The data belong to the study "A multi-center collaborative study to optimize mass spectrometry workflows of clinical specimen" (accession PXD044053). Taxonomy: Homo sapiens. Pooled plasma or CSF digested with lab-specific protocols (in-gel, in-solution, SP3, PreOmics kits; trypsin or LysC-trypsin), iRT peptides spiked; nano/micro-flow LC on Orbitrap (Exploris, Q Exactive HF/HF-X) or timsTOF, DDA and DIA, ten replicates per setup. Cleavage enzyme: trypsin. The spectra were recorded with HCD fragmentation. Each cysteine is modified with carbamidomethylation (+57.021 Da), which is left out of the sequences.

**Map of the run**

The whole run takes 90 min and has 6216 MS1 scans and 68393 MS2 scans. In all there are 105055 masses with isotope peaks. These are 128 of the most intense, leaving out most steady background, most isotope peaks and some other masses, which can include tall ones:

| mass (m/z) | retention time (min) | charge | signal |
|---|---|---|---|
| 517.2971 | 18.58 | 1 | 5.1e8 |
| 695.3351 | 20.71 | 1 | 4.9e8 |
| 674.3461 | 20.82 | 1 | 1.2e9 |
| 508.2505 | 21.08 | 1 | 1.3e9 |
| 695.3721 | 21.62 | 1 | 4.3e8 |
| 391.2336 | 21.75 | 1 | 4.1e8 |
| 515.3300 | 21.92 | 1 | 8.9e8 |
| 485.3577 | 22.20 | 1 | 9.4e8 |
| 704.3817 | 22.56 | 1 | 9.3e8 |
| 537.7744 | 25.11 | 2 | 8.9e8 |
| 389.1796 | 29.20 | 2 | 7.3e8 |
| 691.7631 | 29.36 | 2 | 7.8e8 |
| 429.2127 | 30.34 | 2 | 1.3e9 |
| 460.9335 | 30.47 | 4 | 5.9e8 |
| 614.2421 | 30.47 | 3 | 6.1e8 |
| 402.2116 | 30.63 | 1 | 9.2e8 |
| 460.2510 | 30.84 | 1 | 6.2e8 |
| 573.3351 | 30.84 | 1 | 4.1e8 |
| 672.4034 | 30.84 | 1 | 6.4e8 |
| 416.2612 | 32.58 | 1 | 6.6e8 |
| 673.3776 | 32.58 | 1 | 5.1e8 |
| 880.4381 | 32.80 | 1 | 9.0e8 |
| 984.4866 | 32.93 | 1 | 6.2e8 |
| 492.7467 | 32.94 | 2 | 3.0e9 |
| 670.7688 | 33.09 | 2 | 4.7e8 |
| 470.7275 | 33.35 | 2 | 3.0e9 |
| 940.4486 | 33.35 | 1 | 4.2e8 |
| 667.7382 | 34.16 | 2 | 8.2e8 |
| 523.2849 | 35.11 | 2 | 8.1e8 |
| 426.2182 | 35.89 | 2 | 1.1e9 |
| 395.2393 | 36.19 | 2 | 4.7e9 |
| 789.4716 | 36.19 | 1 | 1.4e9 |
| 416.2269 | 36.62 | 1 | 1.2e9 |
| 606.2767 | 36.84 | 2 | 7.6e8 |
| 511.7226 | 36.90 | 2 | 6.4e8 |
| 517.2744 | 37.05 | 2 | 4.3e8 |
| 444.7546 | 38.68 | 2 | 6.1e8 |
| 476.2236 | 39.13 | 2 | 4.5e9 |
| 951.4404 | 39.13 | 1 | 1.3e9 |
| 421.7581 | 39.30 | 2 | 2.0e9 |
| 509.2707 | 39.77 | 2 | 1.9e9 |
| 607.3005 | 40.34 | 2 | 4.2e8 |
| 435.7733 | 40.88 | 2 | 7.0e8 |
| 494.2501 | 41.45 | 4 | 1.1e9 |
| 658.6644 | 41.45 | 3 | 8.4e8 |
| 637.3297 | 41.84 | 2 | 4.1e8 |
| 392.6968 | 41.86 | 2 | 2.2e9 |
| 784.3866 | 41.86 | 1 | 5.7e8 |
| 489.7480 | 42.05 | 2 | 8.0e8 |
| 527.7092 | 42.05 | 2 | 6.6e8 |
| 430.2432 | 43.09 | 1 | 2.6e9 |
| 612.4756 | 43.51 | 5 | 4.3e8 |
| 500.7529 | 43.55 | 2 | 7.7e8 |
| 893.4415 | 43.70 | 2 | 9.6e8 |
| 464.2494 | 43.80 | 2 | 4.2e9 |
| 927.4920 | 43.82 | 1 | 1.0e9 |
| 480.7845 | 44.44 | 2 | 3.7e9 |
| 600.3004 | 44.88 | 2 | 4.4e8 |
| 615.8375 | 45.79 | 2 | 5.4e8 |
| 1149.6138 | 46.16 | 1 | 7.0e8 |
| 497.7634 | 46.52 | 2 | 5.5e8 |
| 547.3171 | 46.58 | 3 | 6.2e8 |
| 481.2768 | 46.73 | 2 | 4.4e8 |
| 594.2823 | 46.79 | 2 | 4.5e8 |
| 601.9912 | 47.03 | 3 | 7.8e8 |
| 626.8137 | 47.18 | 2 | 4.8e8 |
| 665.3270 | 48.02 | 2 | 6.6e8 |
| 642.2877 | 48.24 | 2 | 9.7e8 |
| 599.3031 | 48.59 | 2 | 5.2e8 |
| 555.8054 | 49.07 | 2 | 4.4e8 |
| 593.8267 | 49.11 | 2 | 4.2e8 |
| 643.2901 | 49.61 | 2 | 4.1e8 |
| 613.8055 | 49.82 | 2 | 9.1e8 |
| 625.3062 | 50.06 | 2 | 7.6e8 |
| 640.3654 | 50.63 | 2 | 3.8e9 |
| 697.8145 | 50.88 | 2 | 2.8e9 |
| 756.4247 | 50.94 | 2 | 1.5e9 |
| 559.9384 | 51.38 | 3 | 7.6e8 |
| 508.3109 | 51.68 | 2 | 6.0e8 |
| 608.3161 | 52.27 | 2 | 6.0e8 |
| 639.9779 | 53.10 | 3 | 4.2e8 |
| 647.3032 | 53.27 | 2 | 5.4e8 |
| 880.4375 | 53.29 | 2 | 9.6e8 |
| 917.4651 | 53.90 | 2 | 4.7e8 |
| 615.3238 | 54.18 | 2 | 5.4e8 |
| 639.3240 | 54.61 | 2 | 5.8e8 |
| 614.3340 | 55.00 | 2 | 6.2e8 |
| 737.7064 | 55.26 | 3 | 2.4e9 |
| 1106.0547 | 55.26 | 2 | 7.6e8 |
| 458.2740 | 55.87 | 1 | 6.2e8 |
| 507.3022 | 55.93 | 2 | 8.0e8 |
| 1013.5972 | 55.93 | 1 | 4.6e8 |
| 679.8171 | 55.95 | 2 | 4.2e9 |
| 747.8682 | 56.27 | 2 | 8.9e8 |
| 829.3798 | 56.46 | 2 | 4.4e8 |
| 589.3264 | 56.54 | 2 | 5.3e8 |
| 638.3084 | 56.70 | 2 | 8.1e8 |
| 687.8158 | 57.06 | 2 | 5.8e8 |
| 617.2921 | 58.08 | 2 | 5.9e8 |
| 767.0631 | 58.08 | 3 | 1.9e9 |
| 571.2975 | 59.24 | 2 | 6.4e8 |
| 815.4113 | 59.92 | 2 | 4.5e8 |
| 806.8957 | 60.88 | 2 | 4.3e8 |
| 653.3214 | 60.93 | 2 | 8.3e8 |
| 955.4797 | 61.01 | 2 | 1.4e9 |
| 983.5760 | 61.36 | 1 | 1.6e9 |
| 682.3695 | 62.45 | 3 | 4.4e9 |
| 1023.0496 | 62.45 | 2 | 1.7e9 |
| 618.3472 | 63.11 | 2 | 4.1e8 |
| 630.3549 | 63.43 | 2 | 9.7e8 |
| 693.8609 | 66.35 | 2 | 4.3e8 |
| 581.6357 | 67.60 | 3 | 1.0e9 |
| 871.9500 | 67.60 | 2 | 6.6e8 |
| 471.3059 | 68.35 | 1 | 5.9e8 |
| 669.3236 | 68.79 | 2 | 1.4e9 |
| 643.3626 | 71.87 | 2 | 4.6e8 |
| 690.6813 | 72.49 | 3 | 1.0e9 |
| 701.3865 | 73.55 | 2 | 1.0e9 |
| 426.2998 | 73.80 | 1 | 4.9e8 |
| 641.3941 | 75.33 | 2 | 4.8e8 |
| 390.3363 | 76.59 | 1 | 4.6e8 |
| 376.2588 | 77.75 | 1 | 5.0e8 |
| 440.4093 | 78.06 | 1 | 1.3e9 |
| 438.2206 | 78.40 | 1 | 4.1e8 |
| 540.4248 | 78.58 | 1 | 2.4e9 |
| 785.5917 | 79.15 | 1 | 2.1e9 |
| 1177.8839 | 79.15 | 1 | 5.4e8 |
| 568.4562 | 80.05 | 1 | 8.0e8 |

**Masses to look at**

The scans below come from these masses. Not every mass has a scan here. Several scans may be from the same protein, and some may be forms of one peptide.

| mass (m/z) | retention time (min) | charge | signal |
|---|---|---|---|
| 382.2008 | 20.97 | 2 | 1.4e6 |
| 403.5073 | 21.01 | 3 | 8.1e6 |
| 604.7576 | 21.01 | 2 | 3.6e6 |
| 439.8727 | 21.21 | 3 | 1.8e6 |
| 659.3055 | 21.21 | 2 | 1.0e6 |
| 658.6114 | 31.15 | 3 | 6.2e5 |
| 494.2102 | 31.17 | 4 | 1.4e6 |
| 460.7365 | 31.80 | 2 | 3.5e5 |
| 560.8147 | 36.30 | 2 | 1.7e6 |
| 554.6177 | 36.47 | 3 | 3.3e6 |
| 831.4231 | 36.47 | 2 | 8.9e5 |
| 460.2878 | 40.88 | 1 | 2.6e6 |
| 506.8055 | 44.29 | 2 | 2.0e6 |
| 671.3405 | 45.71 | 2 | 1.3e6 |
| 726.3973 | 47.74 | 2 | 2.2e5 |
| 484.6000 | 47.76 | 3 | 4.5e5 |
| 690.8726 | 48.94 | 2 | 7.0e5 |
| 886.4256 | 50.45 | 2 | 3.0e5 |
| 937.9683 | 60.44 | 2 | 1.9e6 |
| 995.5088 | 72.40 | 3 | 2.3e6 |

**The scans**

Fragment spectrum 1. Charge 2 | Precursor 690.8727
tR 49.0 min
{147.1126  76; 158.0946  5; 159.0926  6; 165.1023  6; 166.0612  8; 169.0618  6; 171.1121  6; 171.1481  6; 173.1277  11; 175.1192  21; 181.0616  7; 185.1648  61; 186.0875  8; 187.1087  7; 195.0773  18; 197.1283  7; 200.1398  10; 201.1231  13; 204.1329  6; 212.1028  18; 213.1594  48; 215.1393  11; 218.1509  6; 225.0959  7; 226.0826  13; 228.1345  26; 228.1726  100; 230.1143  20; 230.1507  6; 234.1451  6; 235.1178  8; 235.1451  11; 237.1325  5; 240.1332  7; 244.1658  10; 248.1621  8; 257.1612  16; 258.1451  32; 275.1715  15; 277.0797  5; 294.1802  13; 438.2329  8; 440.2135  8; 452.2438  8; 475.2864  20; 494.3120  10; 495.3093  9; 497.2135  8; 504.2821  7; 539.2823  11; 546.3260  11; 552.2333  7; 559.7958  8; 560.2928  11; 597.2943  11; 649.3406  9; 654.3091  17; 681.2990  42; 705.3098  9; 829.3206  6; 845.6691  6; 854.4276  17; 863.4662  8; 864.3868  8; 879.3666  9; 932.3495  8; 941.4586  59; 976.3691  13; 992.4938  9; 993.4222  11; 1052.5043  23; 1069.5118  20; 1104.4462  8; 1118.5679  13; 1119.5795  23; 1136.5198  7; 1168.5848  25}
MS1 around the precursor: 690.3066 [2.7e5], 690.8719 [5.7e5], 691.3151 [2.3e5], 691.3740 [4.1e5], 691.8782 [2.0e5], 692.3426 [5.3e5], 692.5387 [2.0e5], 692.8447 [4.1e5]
Explained peaks:
- y1, 147.1126
- y2, 294.1802
- y5, 539.2823
- y6, 654.3091
- y8, 854.4276
- y9, 941.4586
- y10, 1069.5118
- y11, 1168.5848
- b2, 213.1594
- a2, 185.1648
ID: LVVQSSIDSSAFK - 0.99

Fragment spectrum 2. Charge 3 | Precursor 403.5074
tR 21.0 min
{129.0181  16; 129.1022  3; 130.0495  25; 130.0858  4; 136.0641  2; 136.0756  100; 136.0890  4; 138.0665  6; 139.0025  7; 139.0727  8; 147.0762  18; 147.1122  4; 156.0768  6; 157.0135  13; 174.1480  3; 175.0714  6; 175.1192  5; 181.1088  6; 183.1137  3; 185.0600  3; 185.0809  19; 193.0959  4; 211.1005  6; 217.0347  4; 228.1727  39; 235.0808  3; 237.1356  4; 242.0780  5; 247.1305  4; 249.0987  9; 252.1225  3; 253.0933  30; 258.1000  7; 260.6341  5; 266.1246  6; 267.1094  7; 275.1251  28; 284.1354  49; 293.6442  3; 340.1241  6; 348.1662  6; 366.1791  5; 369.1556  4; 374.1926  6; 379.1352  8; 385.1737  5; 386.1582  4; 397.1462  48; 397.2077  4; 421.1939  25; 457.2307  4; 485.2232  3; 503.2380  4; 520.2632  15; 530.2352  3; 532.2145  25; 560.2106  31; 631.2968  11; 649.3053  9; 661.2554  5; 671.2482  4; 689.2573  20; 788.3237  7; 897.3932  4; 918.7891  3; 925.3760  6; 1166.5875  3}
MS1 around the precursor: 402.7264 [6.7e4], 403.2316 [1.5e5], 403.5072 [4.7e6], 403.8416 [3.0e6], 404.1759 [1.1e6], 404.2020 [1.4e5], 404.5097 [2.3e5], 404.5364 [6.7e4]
Explained peaks:
- y1, 147.0762
- y2, 284.1354
- y3, 421.1939
- y3++, 211.1005
- y4, 520.2632
- y4++, 260.6341
- y5, 649.3053
- b2, 253.0933
- b3, 340.1241
- b4, 397.1462
- b5, 560.2106
- b6, 689.2573
- b7, 788.3237
- b8, 925.3760
- y1-NH3, 130.0495
- y2-H2O, 266.1246
- y2-NH3, 267.1094
- y4-NH3, 503.2380
- y4-NH3++, 252.1225
- y5-H2O, 631.2968
- b2-H2O, 235.0808
- b4-H2O, 379.1352
- b6-H2O, 671.2482
- a5, 532.2145
- a6, 661.2554
- internal-VH, 237.1356
- internal-HH-CO, 247.1305
- internal-HH, 275.1251
- internal-EVH-H2O, 348.1662
- internal-EVH, 366.1791
- internal-VHH, 374.1926
- Imm-Y, 136.0756
ID: HDSGYEVHHQ - 0.99

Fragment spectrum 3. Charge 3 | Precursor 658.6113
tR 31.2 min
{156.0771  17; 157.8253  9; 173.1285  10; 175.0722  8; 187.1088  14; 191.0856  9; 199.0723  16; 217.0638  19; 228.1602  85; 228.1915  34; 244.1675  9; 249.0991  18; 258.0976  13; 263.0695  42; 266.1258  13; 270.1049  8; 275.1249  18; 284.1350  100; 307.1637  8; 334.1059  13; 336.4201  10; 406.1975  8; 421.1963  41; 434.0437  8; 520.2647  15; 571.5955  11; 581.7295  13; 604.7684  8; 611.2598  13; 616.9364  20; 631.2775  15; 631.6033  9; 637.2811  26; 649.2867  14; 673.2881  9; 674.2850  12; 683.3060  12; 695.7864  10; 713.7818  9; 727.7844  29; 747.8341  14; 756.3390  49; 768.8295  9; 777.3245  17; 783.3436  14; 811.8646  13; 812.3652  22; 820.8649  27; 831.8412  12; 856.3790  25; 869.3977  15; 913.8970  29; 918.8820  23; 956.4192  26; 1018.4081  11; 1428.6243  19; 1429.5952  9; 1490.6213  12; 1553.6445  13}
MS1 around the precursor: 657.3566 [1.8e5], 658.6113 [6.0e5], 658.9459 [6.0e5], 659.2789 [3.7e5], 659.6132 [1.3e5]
Relative to scan 2, this peptide measures about 765.31 Da heavier. Recurring here: scan 2's y2, y3 and y4. Shifted by that mass: that scan's b2 to 1018.4081 (b8 here), b7 to 1553.6445 (b13 here).
Explained peaks:
- y2, 284.1350
- y3, 421.1963
- y4, 520.2647
- y6, 812.3652
- y7, 869.3977
- y8, 956.4192
- y10++, 604.7684
- y12++, 756.3390
- y13++, 820.8649
- y14++, 856.3790
- y15++, 913.8970
- b2, 263.0695
- b3, 334.1059
- b8, 1018.4081
- b10++, 581.7295
- b12++, 727.7844
- b13, 1553.6445
- b13++, 777.3245
- y2-H2O, 266.1258
- y11-NH3++, 674.2850
- y12-NH3++, 747.8341
- y13-H2O++, 811.8646
- b2-CH4SO, 199.0723
- precursor-CH4SO+++, 637.2811
- internal-HH, 275.1249
ID: M(+15.99)DAEFRHDSGYEVHHQ - 0.99

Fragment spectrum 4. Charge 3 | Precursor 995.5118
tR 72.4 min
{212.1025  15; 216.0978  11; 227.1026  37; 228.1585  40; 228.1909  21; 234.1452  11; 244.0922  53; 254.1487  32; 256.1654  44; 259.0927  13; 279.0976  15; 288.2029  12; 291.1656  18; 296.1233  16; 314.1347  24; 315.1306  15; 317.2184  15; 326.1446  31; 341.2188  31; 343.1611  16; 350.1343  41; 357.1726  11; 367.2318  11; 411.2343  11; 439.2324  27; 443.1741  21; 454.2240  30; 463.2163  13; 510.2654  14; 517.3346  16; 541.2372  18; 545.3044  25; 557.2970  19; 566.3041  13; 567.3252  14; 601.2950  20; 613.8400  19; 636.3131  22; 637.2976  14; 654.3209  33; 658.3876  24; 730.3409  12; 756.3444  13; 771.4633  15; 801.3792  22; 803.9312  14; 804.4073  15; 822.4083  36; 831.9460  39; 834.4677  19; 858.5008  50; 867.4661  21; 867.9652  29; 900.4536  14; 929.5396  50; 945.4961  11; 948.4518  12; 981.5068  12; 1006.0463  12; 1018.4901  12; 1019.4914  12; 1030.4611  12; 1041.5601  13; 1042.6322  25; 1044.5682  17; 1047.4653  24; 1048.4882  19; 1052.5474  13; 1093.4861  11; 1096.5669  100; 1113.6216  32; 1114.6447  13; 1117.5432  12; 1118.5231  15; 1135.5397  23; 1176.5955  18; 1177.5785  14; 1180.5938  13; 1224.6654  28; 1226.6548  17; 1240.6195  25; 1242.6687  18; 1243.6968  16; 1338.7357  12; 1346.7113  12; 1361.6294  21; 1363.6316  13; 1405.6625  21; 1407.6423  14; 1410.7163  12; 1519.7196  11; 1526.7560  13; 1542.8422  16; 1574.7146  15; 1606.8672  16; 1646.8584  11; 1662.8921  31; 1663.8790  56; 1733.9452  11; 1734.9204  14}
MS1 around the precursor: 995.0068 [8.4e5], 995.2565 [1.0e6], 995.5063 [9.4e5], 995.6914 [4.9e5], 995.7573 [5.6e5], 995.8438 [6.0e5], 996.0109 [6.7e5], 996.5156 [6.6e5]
Explained peaks:
- y3, 317.2184
- y5, 517.3346
- y8, 834.4677
- y9, 981.5068
- y10, 1052.5474
- y12, 1240.6195
- y14, 1410.7163
- y16, 1606.8672
- y16++, 803.9312
- b2, 244.0922
- b3, 343.1611
- b9, 1047.4653
- b9-NH3, 1030.4611
- b12-NH3, 1361.6294
- a2, 216.0978
ID: DQVNTFDNIFIAPVGISTAM(+15.99)GM(+15.99)ISLGLK - 0.90

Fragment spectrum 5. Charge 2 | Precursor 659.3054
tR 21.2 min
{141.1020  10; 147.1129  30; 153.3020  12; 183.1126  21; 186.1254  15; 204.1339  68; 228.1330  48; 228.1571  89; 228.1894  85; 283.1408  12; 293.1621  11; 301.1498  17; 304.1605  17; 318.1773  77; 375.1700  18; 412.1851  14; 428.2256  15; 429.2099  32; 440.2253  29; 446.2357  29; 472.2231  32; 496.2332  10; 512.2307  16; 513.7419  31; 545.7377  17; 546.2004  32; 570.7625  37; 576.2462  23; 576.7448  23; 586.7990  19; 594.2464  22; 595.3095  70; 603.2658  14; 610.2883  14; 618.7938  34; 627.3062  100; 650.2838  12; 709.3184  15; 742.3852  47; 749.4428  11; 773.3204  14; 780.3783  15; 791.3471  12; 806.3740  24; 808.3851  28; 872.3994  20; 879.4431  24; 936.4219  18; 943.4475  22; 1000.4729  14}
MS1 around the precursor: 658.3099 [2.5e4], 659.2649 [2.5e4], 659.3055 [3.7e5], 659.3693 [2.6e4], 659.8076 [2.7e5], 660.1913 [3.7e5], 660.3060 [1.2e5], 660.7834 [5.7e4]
Explained peaks:
- y1, 147.1129
- y2, 204.1339
- y3, 318.1773
- y4, 446.2357
- y7, 806.3740
- y8, 943.4475
- y8++, 472.2231
- y9++, 545.7377
- b2, 228.1330
- b3, 375.1700
- b4, 512.2307
- b6, 773.3204
- y2-H2O, 186.1254
- y3-NH3, 301.1498
- y4-H2O, 428.2256
- y4-NH3, 429.2099
- y7-CH4SO, 742.3852
- y8-CH4SO, 879.4431
- y8-CH4SO++, 440.2253
- y9-CH4SO++, 513.7419
- y10-NH3++, 594.2464
- precursor-CH4SO++, 627.3062
ID: LNM(+15.99)HM(+15.99)NVQNGK - 0.99

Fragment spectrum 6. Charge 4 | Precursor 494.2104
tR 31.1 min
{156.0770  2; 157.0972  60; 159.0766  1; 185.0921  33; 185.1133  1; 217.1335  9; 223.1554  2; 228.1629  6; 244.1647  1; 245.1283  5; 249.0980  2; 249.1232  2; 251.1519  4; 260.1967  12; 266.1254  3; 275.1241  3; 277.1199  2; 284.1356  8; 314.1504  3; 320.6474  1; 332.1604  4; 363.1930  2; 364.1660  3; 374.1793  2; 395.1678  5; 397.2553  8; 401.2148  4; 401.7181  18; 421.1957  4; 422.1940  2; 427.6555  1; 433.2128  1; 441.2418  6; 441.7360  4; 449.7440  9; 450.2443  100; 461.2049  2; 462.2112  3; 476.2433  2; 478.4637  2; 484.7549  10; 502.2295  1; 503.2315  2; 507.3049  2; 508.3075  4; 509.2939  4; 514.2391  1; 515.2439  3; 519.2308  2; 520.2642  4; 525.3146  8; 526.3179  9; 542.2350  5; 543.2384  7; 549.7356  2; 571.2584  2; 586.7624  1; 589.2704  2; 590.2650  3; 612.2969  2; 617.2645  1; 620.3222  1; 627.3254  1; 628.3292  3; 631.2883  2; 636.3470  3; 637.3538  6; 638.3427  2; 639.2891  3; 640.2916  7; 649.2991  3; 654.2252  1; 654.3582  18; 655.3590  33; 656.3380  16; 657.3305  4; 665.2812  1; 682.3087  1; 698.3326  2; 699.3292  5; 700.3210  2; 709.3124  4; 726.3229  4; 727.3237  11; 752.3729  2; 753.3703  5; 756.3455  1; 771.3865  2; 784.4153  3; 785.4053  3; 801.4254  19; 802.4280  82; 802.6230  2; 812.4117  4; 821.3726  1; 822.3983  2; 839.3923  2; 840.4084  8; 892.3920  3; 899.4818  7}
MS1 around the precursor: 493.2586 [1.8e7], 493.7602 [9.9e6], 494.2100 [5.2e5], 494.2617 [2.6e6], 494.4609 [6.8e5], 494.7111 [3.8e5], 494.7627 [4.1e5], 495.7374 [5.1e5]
Same neutral mass as scan 3, at another charge and at about the same time. Recurring here: scan 3's y2, y3, y4 and y12++.
Explained peaks:
- y2, 284.1356
- y3, 421.1957
- y4, 520.2642
- y12++, 756.3455
- y14+++, 571.2584
- y2-H2O, 266.1254
ID: M(+15.99)DAEFRHDSGYEVHHQ - 0.75

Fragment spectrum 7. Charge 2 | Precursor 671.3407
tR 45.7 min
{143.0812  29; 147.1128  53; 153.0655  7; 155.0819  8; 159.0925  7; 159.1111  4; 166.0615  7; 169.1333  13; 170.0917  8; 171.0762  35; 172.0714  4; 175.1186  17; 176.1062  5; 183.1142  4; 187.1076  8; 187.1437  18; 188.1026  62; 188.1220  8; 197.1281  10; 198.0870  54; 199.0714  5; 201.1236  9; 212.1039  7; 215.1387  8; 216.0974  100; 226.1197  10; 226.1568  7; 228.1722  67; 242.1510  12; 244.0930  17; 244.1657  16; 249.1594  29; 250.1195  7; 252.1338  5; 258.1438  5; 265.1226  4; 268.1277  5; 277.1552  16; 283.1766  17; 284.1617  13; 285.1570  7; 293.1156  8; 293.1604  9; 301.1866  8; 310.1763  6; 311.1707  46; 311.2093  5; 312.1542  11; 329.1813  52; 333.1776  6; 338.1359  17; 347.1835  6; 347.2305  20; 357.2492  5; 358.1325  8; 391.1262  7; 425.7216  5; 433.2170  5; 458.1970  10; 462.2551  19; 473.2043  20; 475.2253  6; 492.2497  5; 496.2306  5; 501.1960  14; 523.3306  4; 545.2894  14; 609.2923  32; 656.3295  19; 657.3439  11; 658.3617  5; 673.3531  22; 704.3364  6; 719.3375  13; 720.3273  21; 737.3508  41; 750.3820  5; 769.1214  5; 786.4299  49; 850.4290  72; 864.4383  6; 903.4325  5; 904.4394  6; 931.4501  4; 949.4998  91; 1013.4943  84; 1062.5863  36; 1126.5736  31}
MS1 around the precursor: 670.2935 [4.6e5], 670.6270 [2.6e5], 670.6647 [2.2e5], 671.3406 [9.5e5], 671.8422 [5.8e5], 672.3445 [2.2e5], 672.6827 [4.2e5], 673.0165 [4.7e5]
Explained peaks:
- y1, 147.1128
- y3, 347.2305
- y4, 462.2551
- y5, 609.2923
- y6, 737.3508
- y7, 850.4290
- y7++, 425.7216
- y8, 1013.4943
- y9, 1126.5736
- b2, 216.0974
- b3, 329.1813
- b4, 492.2497
- y5-CH4SO, 545.2894
- y6-CH4SO, 673.3531
- y6-H2O, 719.3375
- y6-NH3, 720.3273
- y7-CH4SO, 786.4299
- y8-CH4SO, 949.4998
- y9-CH4SO, 1062.5863
- b2-H2O, 198.0870
- b2-NH3, 199.0714
- b3-H2O, 311.1707
- b3-NH3, 312.1542
- b4-NH3, 475.2253
- b8-CH4SO, 931.4501
- a2, 188.1026
- a3, 301.1866
- internal-SL-H2O, 183.1142
- internal-TL-CO, 187.1437
- internal-TL-H2O, 197.1281
- internal-SL, 201.1236
- internal-TL, 215.1387
- internal-LQ, 242.1510
- internal-LY-CO, 249.1594
- internal-LY, 277.1552
- internal-QM(+15.99)N(+0.98), 391.1262
ID: NTLYLQM(+15.99)N(+0.98)SLK - 0.99

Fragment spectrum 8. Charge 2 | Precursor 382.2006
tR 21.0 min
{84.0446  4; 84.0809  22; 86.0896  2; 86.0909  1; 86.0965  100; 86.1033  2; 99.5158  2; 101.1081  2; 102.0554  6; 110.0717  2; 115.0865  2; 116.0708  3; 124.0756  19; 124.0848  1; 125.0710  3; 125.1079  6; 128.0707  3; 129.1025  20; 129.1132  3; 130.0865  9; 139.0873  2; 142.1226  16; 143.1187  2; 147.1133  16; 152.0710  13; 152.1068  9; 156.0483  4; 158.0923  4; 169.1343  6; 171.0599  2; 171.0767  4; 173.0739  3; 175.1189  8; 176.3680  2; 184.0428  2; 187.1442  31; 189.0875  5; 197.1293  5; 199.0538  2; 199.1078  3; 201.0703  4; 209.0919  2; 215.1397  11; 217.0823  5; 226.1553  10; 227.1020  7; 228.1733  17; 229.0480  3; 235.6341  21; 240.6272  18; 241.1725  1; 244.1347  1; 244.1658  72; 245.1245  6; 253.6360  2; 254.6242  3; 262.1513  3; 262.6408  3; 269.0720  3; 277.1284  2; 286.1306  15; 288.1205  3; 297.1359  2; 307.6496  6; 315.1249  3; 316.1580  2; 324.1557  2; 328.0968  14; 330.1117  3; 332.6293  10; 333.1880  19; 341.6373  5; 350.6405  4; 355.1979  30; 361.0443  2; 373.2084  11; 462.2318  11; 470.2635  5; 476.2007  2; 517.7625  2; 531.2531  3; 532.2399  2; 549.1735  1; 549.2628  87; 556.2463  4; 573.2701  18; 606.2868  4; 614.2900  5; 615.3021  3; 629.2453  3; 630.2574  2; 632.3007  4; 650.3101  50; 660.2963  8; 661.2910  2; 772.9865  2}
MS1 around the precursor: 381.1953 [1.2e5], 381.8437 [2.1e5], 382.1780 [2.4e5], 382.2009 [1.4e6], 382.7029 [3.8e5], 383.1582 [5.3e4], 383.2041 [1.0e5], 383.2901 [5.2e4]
Explained peaks:
- y1, 175.1189
- y2, 262.1513
- y3, 333.1880
- y4, 462.2318
- y5, 549.2628
- y6, 650.3101
- b2, 215.1397
- y1-NH3, 158.0923
- y2-NH3, 245.1245
- y3-NH3, 316.1580
- y5-H2O, 531.2531
- y5-NH3, 532.2399
- y6-H2O, 632.3007
- b2-H2O, 197.1293
- a2, 187.1442
- internal-SEA, 288.1205
- Imm-E-H2O, 84.0446
- Imm-L/I, 86.0965
- Imm-E, 102.0554
- Imm-R, 129.1132
ID: LTSEASR - 0.99

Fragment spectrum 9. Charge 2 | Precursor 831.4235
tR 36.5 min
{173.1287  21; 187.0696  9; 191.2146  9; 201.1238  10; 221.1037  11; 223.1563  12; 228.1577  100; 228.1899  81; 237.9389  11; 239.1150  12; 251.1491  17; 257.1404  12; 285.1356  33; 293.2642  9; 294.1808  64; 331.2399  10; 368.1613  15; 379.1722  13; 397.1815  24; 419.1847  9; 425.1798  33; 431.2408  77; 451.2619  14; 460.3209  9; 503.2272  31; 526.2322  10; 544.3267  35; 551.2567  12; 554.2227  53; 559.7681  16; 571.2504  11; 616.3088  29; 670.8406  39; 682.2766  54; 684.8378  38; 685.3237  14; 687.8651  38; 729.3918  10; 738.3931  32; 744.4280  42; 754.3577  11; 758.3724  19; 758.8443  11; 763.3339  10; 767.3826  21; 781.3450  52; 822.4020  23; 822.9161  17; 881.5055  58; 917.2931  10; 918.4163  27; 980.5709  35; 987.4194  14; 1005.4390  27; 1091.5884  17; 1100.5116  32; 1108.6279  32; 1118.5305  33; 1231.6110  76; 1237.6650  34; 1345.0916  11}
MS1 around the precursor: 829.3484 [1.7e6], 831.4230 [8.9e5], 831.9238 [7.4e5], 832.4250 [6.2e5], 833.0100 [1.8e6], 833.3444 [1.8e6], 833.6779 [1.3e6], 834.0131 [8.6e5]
Explained peaks:
- y2, 294.1808
- y3, 431.2408
- y4, 544.3267
- y7, 881.5055
- y8, 980.5709
- y9, 1108.6279
- y10, 1237.6650
- y11++, 687.8651
- y12++, 738.3931
- b2, 187.0696
- b4, 425.1798
- b5, 554.2227
- b6, 682.2766
- b7, 781.3450
- b8, 918.4163
- b9, 1005.4390
- b9++, 503.2272
- b10, 1118.5305
- b10++, 559.7681
- b11, 1231.6110
- b11++, 616.3088
- b12++, 684.8378
- b13++, 758.3724
- y9-NH3, 1091.5884
- y12-H2O++, 729.3918
- b7-H2O, 763.3339
- b9-H2O, 987.4194
- b10-H2O, 1100.5116
- b10-NH3++, 551.2567
- a4, 397.1815
- precursor-NH3++, 822.9161
- internal-SI-CO, 173.1287
- internal-SI, 201.1238
- internal-TH-H2O, 221.1037
- internal-LH-CO, 223.1563
- internal-TH, 239.1150
- internal-LH, 251.1491
- internal-HF-CO, 257.1404
- internal-HF, 285.1356
ID: GETHEQVHSILHFK - 0.99

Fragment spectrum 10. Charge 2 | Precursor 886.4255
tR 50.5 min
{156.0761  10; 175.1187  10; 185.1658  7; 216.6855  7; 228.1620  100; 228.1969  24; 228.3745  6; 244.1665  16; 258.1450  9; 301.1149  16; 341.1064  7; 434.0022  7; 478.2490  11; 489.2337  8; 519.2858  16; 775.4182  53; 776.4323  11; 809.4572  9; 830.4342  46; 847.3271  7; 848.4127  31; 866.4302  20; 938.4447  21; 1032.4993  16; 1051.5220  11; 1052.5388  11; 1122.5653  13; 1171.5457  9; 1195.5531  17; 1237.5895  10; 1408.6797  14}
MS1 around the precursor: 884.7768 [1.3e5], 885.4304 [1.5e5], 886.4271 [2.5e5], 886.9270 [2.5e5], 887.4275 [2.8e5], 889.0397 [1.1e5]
Explained peaks:
- y4, 478.2490
- y7, 775.4182
- y8, 938.4447
- y9, 1051.5220
- y10, 1122.5653
- y11, 1237.5895
- internal-NDA, 301.1149
ID: ISYGNDALM(+31.99)PSLTETK - 0.40

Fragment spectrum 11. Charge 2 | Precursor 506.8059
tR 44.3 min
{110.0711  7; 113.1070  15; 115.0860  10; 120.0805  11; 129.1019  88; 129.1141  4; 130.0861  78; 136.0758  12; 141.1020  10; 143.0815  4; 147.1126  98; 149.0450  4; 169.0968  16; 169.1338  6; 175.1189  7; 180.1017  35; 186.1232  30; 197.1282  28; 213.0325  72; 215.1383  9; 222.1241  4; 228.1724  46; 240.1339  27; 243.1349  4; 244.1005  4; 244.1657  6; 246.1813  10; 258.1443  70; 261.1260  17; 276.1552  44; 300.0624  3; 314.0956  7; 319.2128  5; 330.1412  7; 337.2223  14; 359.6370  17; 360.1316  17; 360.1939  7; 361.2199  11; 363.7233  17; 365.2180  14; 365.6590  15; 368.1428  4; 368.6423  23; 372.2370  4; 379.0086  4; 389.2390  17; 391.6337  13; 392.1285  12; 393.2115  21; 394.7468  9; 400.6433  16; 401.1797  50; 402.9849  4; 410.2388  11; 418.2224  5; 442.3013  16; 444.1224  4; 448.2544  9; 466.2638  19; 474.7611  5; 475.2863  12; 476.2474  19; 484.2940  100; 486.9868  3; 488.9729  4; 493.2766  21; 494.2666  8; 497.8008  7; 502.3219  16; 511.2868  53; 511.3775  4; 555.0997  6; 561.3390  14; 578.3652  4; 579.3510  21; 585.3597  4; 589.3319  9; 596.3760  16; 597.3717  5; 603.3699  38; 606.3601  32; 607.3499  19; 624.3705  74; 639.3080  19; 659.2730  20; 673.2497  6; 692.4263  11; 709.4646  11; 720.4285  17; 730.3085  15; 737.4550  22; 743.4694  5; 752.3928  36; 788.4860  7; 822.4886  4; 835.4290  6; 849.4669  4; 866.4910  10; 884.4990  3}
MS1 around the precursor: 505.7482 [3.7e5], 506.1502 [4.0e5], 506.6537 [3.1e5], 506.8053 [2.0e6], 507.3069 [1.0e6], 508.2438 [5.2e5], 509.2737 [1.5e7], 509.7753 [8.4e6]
Explained peaks:
- y1, 147.1126
- y2, 276.1552
- y3, 389.2390
- y4, 502.3219
- b4, 511.2868
- b5, 624.3705
- b6, 737.4550
- b7, 866.4910
- y1-H2O, 129.1019
- y1-NH3, 130.0861
- y2-H2O, 258.1443
- b3-H2O, 365.2180
- b4-H2O, 493.2766
- b5-H2O, 606.3601
- b5-NH3, 607.3499
- b6-NH3, 720.4285
- b7-NH3, 849.4669
- a1, 143.0815
- a5, 596.3760
- a6, 709.4646
- precursor-H2O++, 497.8008
ID: (+42.01)-QIVQLIEK - 0.65

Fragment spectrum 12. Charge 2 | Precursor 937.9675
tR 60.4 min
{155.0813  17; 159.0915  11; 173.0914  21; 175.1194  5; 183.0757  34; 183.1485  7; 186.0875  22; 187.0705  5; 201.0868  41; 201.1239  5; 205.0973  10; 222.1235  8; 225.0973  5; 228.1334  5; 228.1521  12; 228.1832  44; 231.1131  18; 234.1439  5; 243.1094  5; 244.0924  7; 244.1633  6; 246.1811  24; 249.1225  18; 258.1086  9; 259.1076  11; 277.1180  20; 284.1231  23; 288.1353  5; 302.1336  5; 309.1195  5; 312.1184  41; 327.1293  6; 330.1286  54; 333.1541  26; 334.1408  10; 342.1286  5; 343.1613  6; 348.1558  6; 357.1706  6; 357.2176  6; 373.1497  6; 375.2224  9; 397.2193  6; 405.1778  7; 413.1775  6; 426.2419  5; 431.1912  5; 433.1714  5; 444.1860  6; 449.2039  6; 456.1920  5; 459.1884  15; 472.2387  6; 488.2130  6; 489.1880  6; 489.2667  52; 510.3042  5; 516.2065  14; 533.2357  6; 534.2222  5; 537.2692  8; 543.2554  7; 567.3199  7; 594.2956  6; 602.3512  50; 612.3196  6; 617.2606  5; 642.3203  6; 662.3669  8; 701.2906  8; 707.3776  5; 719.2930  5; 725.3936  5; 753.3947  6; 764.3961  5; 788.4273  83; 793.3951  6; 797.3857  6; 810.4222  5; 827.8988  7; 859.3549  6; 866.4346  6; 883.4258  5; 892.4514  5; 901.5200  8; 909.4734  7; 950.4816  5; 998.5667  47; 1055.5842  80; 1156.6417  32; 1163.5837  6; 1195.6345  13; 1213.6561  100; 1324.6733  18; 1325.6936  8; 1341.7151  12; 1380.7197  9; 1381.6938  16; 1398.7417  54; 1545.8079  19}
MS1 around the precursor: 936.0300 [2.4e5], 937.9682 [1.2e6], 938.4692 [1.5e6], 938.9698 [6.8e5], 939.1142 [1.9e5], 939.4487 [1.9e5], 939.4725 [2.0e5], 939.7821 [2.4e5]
Explained peaks:
- y2, 246.1811
- y3, 375.2224
- y4, 489.2667
- y5, 602.3512
- y6, 788.4273
- y7, 901.5200
- y8, 998.5667
- y9, 1055.5842
- y10, 1156.6417
- y11, 1213.6561
- y12, 1341.7151
- y13, 1398.7417
- y14, 1545.8079
- b2, 201.0868
- b3, 330.1286
- b5, 534.2222
- b7, 719.2930
- y3-H2O, 357.2176
- y4-NH3, 472.2387
- y11-H2O, 1195.6345
- y12-NH3, 1324.6733
- y12-H2O++, 662.3669
- y13-H2O, 1380.7197
- y13-NH3, 1381.6938
- y14-H2O++, 764.3961
- b2-H2O, 183.0757
- b3-H2O, 312.1184
- b4-H2O, 459.1884
- b5-H2O, 516.2065
- b7-H2O, 701.2906
- b9-H2O, 859.3549
- a2, 173.0914
- a3, 302.1336
- internal-GP, 155.0813
- internal-GQ, 186.0875
- internal-FG, 205.0973
- internal-LN, 228.1334
- internal-GQG, 243.1094
- internal-NE, 244.0924
- internal-EF-CO, 249.1225
- internal-EF-H2O, 259.1076
- internal-EF, 277.1180
- internal-FGQ, 333.1541
- internal-EFG, 334.1408
- internal-NEV, 343.1613
- internal-AEF, 348.1558
- internal-AEFG, 405.1778
- internal-PIWL, 510.3042
- internal-WLNE, 543.2554
- internal-PIWLNE, 753.3947
- Imm-W, 159.0915
ID: EAEFGQGTGPIWLNEVK - 0.99

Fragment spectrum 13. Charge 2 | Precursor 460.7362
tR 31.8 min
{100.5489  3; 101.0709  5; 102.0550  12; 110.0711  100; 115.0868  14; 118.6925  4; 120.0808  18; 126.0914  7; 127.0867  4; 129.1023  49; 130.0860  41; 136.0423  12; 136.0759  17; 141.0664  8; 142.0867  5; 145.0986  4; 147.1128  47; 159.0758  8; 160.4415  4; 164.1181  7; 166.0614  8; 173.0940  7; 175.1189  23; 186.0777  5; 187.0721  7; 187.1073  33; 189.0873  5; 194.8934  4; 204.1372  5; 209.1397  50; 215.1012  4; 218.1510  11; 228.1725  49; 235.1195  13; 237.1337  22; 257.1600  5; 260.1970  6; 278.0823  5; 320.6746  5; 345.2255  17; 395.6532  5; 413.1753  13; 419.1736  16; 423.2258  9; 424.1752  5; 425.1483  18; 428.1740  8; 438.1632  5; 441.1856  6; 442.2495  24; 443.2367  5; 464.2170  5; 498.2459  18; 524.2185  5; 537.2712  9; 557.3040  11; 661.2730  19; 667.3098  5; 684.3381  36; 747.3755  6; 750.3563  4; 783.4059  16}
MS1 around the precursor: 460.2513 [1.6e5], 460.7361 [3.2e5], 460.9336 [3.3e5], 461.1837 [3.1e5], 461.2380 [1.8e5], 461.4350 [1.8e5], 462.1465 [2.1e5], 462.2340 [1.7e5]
Explained peaks:
- y1, 147.1128
- y2, 260.1970
- y3, 423.2258
- y4, 537.2712
- y5, 684.3381
- y6, 783.4059
- b2, 237.1337
- b4, 498.2459
- b5, 661.2730
- y1-H2O, 129.1023
- y1-NH3, 130.0860
- y5-NH3, 667.3098
- a2, 209.1397
- internal-NM(+31.99), 278.0823
- internal-FNM(+31.99), 425.1483
- internal-VFNM(+31.99), 524.2185
- Imm-H, 110.0711
- Imm-F, 120.0808
ID: HVFNM(+31.99)LK - 0.90

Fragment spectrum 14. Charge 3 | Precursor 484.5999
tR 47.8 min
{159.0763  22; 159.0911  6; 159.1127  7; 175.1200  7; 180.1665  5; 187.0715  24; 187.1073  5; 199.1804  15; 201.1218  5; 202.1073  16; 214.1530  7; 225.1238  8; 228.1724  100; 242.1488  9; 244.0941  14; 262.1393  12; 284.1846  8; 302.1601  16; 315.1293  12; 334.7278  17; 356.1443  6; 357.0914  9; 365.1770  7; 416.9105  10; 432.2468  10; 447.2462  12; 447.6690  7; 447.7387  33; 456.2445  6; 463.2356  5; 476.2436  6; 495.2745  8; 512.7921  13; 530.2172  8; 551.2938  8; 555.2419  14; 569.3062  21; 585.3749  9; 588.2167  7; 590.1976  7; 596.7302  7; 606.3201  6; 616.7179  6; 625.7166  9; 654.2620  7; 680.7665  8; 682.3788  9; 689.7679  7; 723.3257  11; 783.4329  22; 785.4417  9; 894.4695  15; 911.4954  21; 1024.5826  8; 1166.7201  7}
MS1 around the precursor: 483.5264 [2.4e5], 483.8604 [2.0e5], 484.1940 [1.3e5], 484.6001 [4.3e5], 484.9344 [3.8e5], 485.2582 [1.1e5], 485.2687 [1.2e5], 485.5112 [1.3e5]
Explained peaks:
- y2, 262.1393
- y4, 432.2468
- y5, 569.3062
- y6, 682.3788
- y7, 783.4329
- y8, 911.4954
- y8++, 456.2445
- y9, 1024.5826
- y9++, 512.7921
- b2, 187.0715
- b3, 315.1293
- y5-H2O, 551.2938
- y8-NH3, 894.4695
- y8-H2O++, 447.2462
- y8-NH3++, 447.7387
- a2, 159.0763
ID: ADQLIQTLHAVDK - 0.99

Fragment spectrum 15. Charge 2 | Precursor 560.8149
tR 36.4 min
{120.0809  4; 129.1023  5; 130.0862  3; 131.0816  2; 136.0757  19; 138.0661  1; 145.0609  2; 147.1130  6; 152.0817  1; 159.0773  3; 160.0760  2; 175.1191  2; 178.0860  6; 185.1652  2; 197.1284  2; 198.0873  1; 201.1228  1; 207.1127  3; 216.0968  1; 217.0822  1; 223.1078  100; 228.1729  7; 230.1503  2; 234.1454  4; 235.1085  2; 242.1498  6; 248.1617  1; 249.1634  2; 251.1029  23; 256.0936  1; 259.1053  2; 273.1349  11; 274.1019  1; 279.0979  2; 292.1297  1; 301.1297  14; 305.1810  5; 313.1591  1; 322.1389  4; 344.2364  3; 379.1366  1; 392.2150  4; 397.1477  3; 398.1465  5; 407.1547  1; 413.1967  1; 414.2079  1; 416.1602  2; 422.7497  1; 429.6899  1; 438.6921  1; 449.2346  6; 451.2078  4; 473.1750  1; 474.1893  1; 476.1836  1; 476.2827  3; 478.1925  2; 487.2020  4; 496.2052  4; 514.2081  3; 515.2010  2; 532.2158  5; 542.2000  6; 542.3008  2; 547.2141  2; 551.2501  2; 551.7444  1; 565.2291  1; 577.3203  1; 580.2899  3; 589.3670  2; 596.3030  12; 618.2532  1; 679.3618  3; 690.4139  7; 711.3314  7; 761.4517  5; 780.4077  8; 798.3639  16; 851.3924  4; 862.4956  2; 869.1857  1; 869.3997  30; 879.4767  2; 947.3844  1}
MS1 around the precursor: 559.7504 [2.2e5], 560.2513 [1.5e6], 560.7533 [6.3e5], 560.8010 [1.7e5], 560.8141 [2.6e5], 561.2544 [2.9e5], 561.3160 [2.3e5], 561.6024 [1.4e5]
Explained peaks:
- y1, 147.1130
- y3, 305.1810
- y4, 392.2150
- y6, 580.2899
- y1-H2O, 129.1023
- y1-NH3, 130.0862
- y2-NH3, 201.1228
ID: KGELISTSSAK - 0.90

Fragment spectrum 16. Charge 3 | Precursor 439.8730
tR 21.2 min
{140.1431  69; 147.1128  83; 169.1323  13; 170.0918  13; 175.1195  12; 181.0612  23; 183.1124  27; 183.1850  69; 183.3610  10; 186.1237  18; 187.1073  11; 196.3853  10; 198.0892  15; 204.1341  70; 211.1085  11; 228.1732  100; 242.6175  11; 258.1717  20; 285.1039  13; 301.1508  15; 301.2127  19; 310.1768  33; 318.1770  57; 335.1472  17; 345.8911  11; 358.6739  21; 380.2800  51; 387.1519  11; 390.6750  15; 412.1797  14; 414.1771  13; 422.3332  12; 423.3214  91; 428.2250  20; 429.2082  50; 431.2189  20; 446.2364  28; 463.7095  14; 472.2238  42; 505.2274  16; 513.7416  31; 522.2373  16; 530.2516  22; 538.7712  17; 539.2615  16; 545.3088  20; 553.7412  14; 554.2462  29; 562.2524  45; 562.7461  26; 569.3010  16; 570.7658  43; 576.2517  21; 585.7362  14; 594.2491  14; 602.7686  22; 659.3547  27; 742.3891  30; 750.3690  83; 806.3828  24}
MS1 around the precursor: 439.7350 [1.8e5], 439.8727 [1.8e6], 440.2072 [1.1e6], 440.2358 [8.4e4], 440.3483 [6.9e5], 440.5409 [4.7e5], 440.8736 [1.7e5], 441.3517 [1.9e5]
Same neutral mass as scan 5, in a different charge state and at about the same time. Recurring here: that scan's y1, y2, y3, y4, y7 and y8++.
Explained peaks:
- y1, 147.1128
- y2, 204.1341
- y3, 318.1770
- y4, 446.2364
- y5, 545.3088
- y7, 806.3828
- y8++, 472.2238
- y10++, 602.7686
- y2-H2O, 186.1237
- y2-NH3, 187.1073
- y3-NH3, 301.1508
- y4-H2O, 428.2250
- y4-NH3, 429.2082
- y7-CH4SO, 742.3891
- y8-NH3++, 463.7095
- y10-CH4SO++, 570.7658
- y10-NH3++, 594.2491
- b2-NH3, 211.1085
ID: LNM(+15.99)HM(+15.99)NVQNGK - 0.99

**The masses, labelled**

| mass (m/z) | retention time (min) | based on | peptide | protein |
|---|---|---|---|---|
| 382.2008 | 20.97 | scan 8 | LTSEASR | CD163 |
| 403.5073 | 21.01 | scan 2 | HDSGYEVHHQ | APP |
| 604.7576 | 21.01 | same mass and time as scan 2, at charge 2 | HDSGYEVHHQ | APP |
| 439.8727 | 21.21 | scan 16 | LNM(+15.99)HM(+15.99)NVQNGK | APP |
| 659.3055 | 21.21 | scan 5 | LNM(+15.99)HM(+15.99)NVQNGK | APP |
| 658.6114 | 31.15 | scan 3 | M(+15.99)DAEFRHDSGYEVHHQ | APP |
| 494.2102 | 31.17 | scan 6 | M(+15.99)DAEFRHDSGYEVHHQ (uncertain) | APP, if the peptide is right |
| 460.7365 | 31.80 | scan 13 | HVFNM(+31.99)LK | APP |
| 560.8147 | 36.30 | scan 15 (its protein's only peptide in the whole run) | KGELISTSSAK | HMCN1 (rests on one peptide) |
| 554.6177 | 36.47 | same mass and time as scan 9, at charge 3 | GETHEQVHSILHFK | SERPIND1 |
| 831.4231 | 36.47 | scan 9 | GETHEQVHSILHFK | SERPIND1 |
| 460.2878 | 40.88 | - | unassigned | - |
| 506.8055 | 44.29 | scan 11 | (+42.01)-QIVQLIEK (uncertain) | KIT, if the peptide is right |
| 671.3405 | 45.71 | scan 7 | NTLYLQM(+15.99)N(+0.98)SLK | IGHV3-15 |
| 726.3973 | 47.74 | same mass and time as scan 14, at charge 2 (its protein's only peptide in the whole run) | ADQLIQTLHAVDK | CDH6 (rests on one peptide) |
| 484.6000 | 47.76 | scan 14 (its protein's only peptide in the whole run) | ADQLIQTLHAVDK | CDH6 (rests on one peptide) |
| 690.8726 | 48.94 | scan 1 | LVVQSSIDSSAFK | KIT |
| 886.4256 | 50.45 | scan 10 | ISYGNDALM(+31.99)PSLTETK (only a guess) | APP, if the peptide is right |
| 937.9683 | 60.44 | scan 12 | EAEFGQGTGPIWLNEVK | CD163 |
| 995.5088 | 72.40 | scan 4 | DQVNTFDNIFIAPVGISTAM(+15.99)GM(+15.99)ISLGLK | SERPIND1 |

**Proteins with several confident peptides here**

- Scans 2, 3, 5, 13 and 16: 4 peptides of Amyloid-beta precursor protein (APP, P05067). These scans cover residues 41-51, 489-495 and 671-686 of its 770 residues. Scans 6 and 10 may belong here too.
- Scans 4 and 9: 2 peptides of Heparin cofactor 2 (SERPIND1, P05546). These scans cover residues 143-184 of its 499 residues.
- Scans 8 and 12: 2 peptides of Scavenger receptor cysteine-rich type 1 protein M130 (CD163, Q86VB7). These scans cover residues 826-832 and 981-997 of its 1156 residues.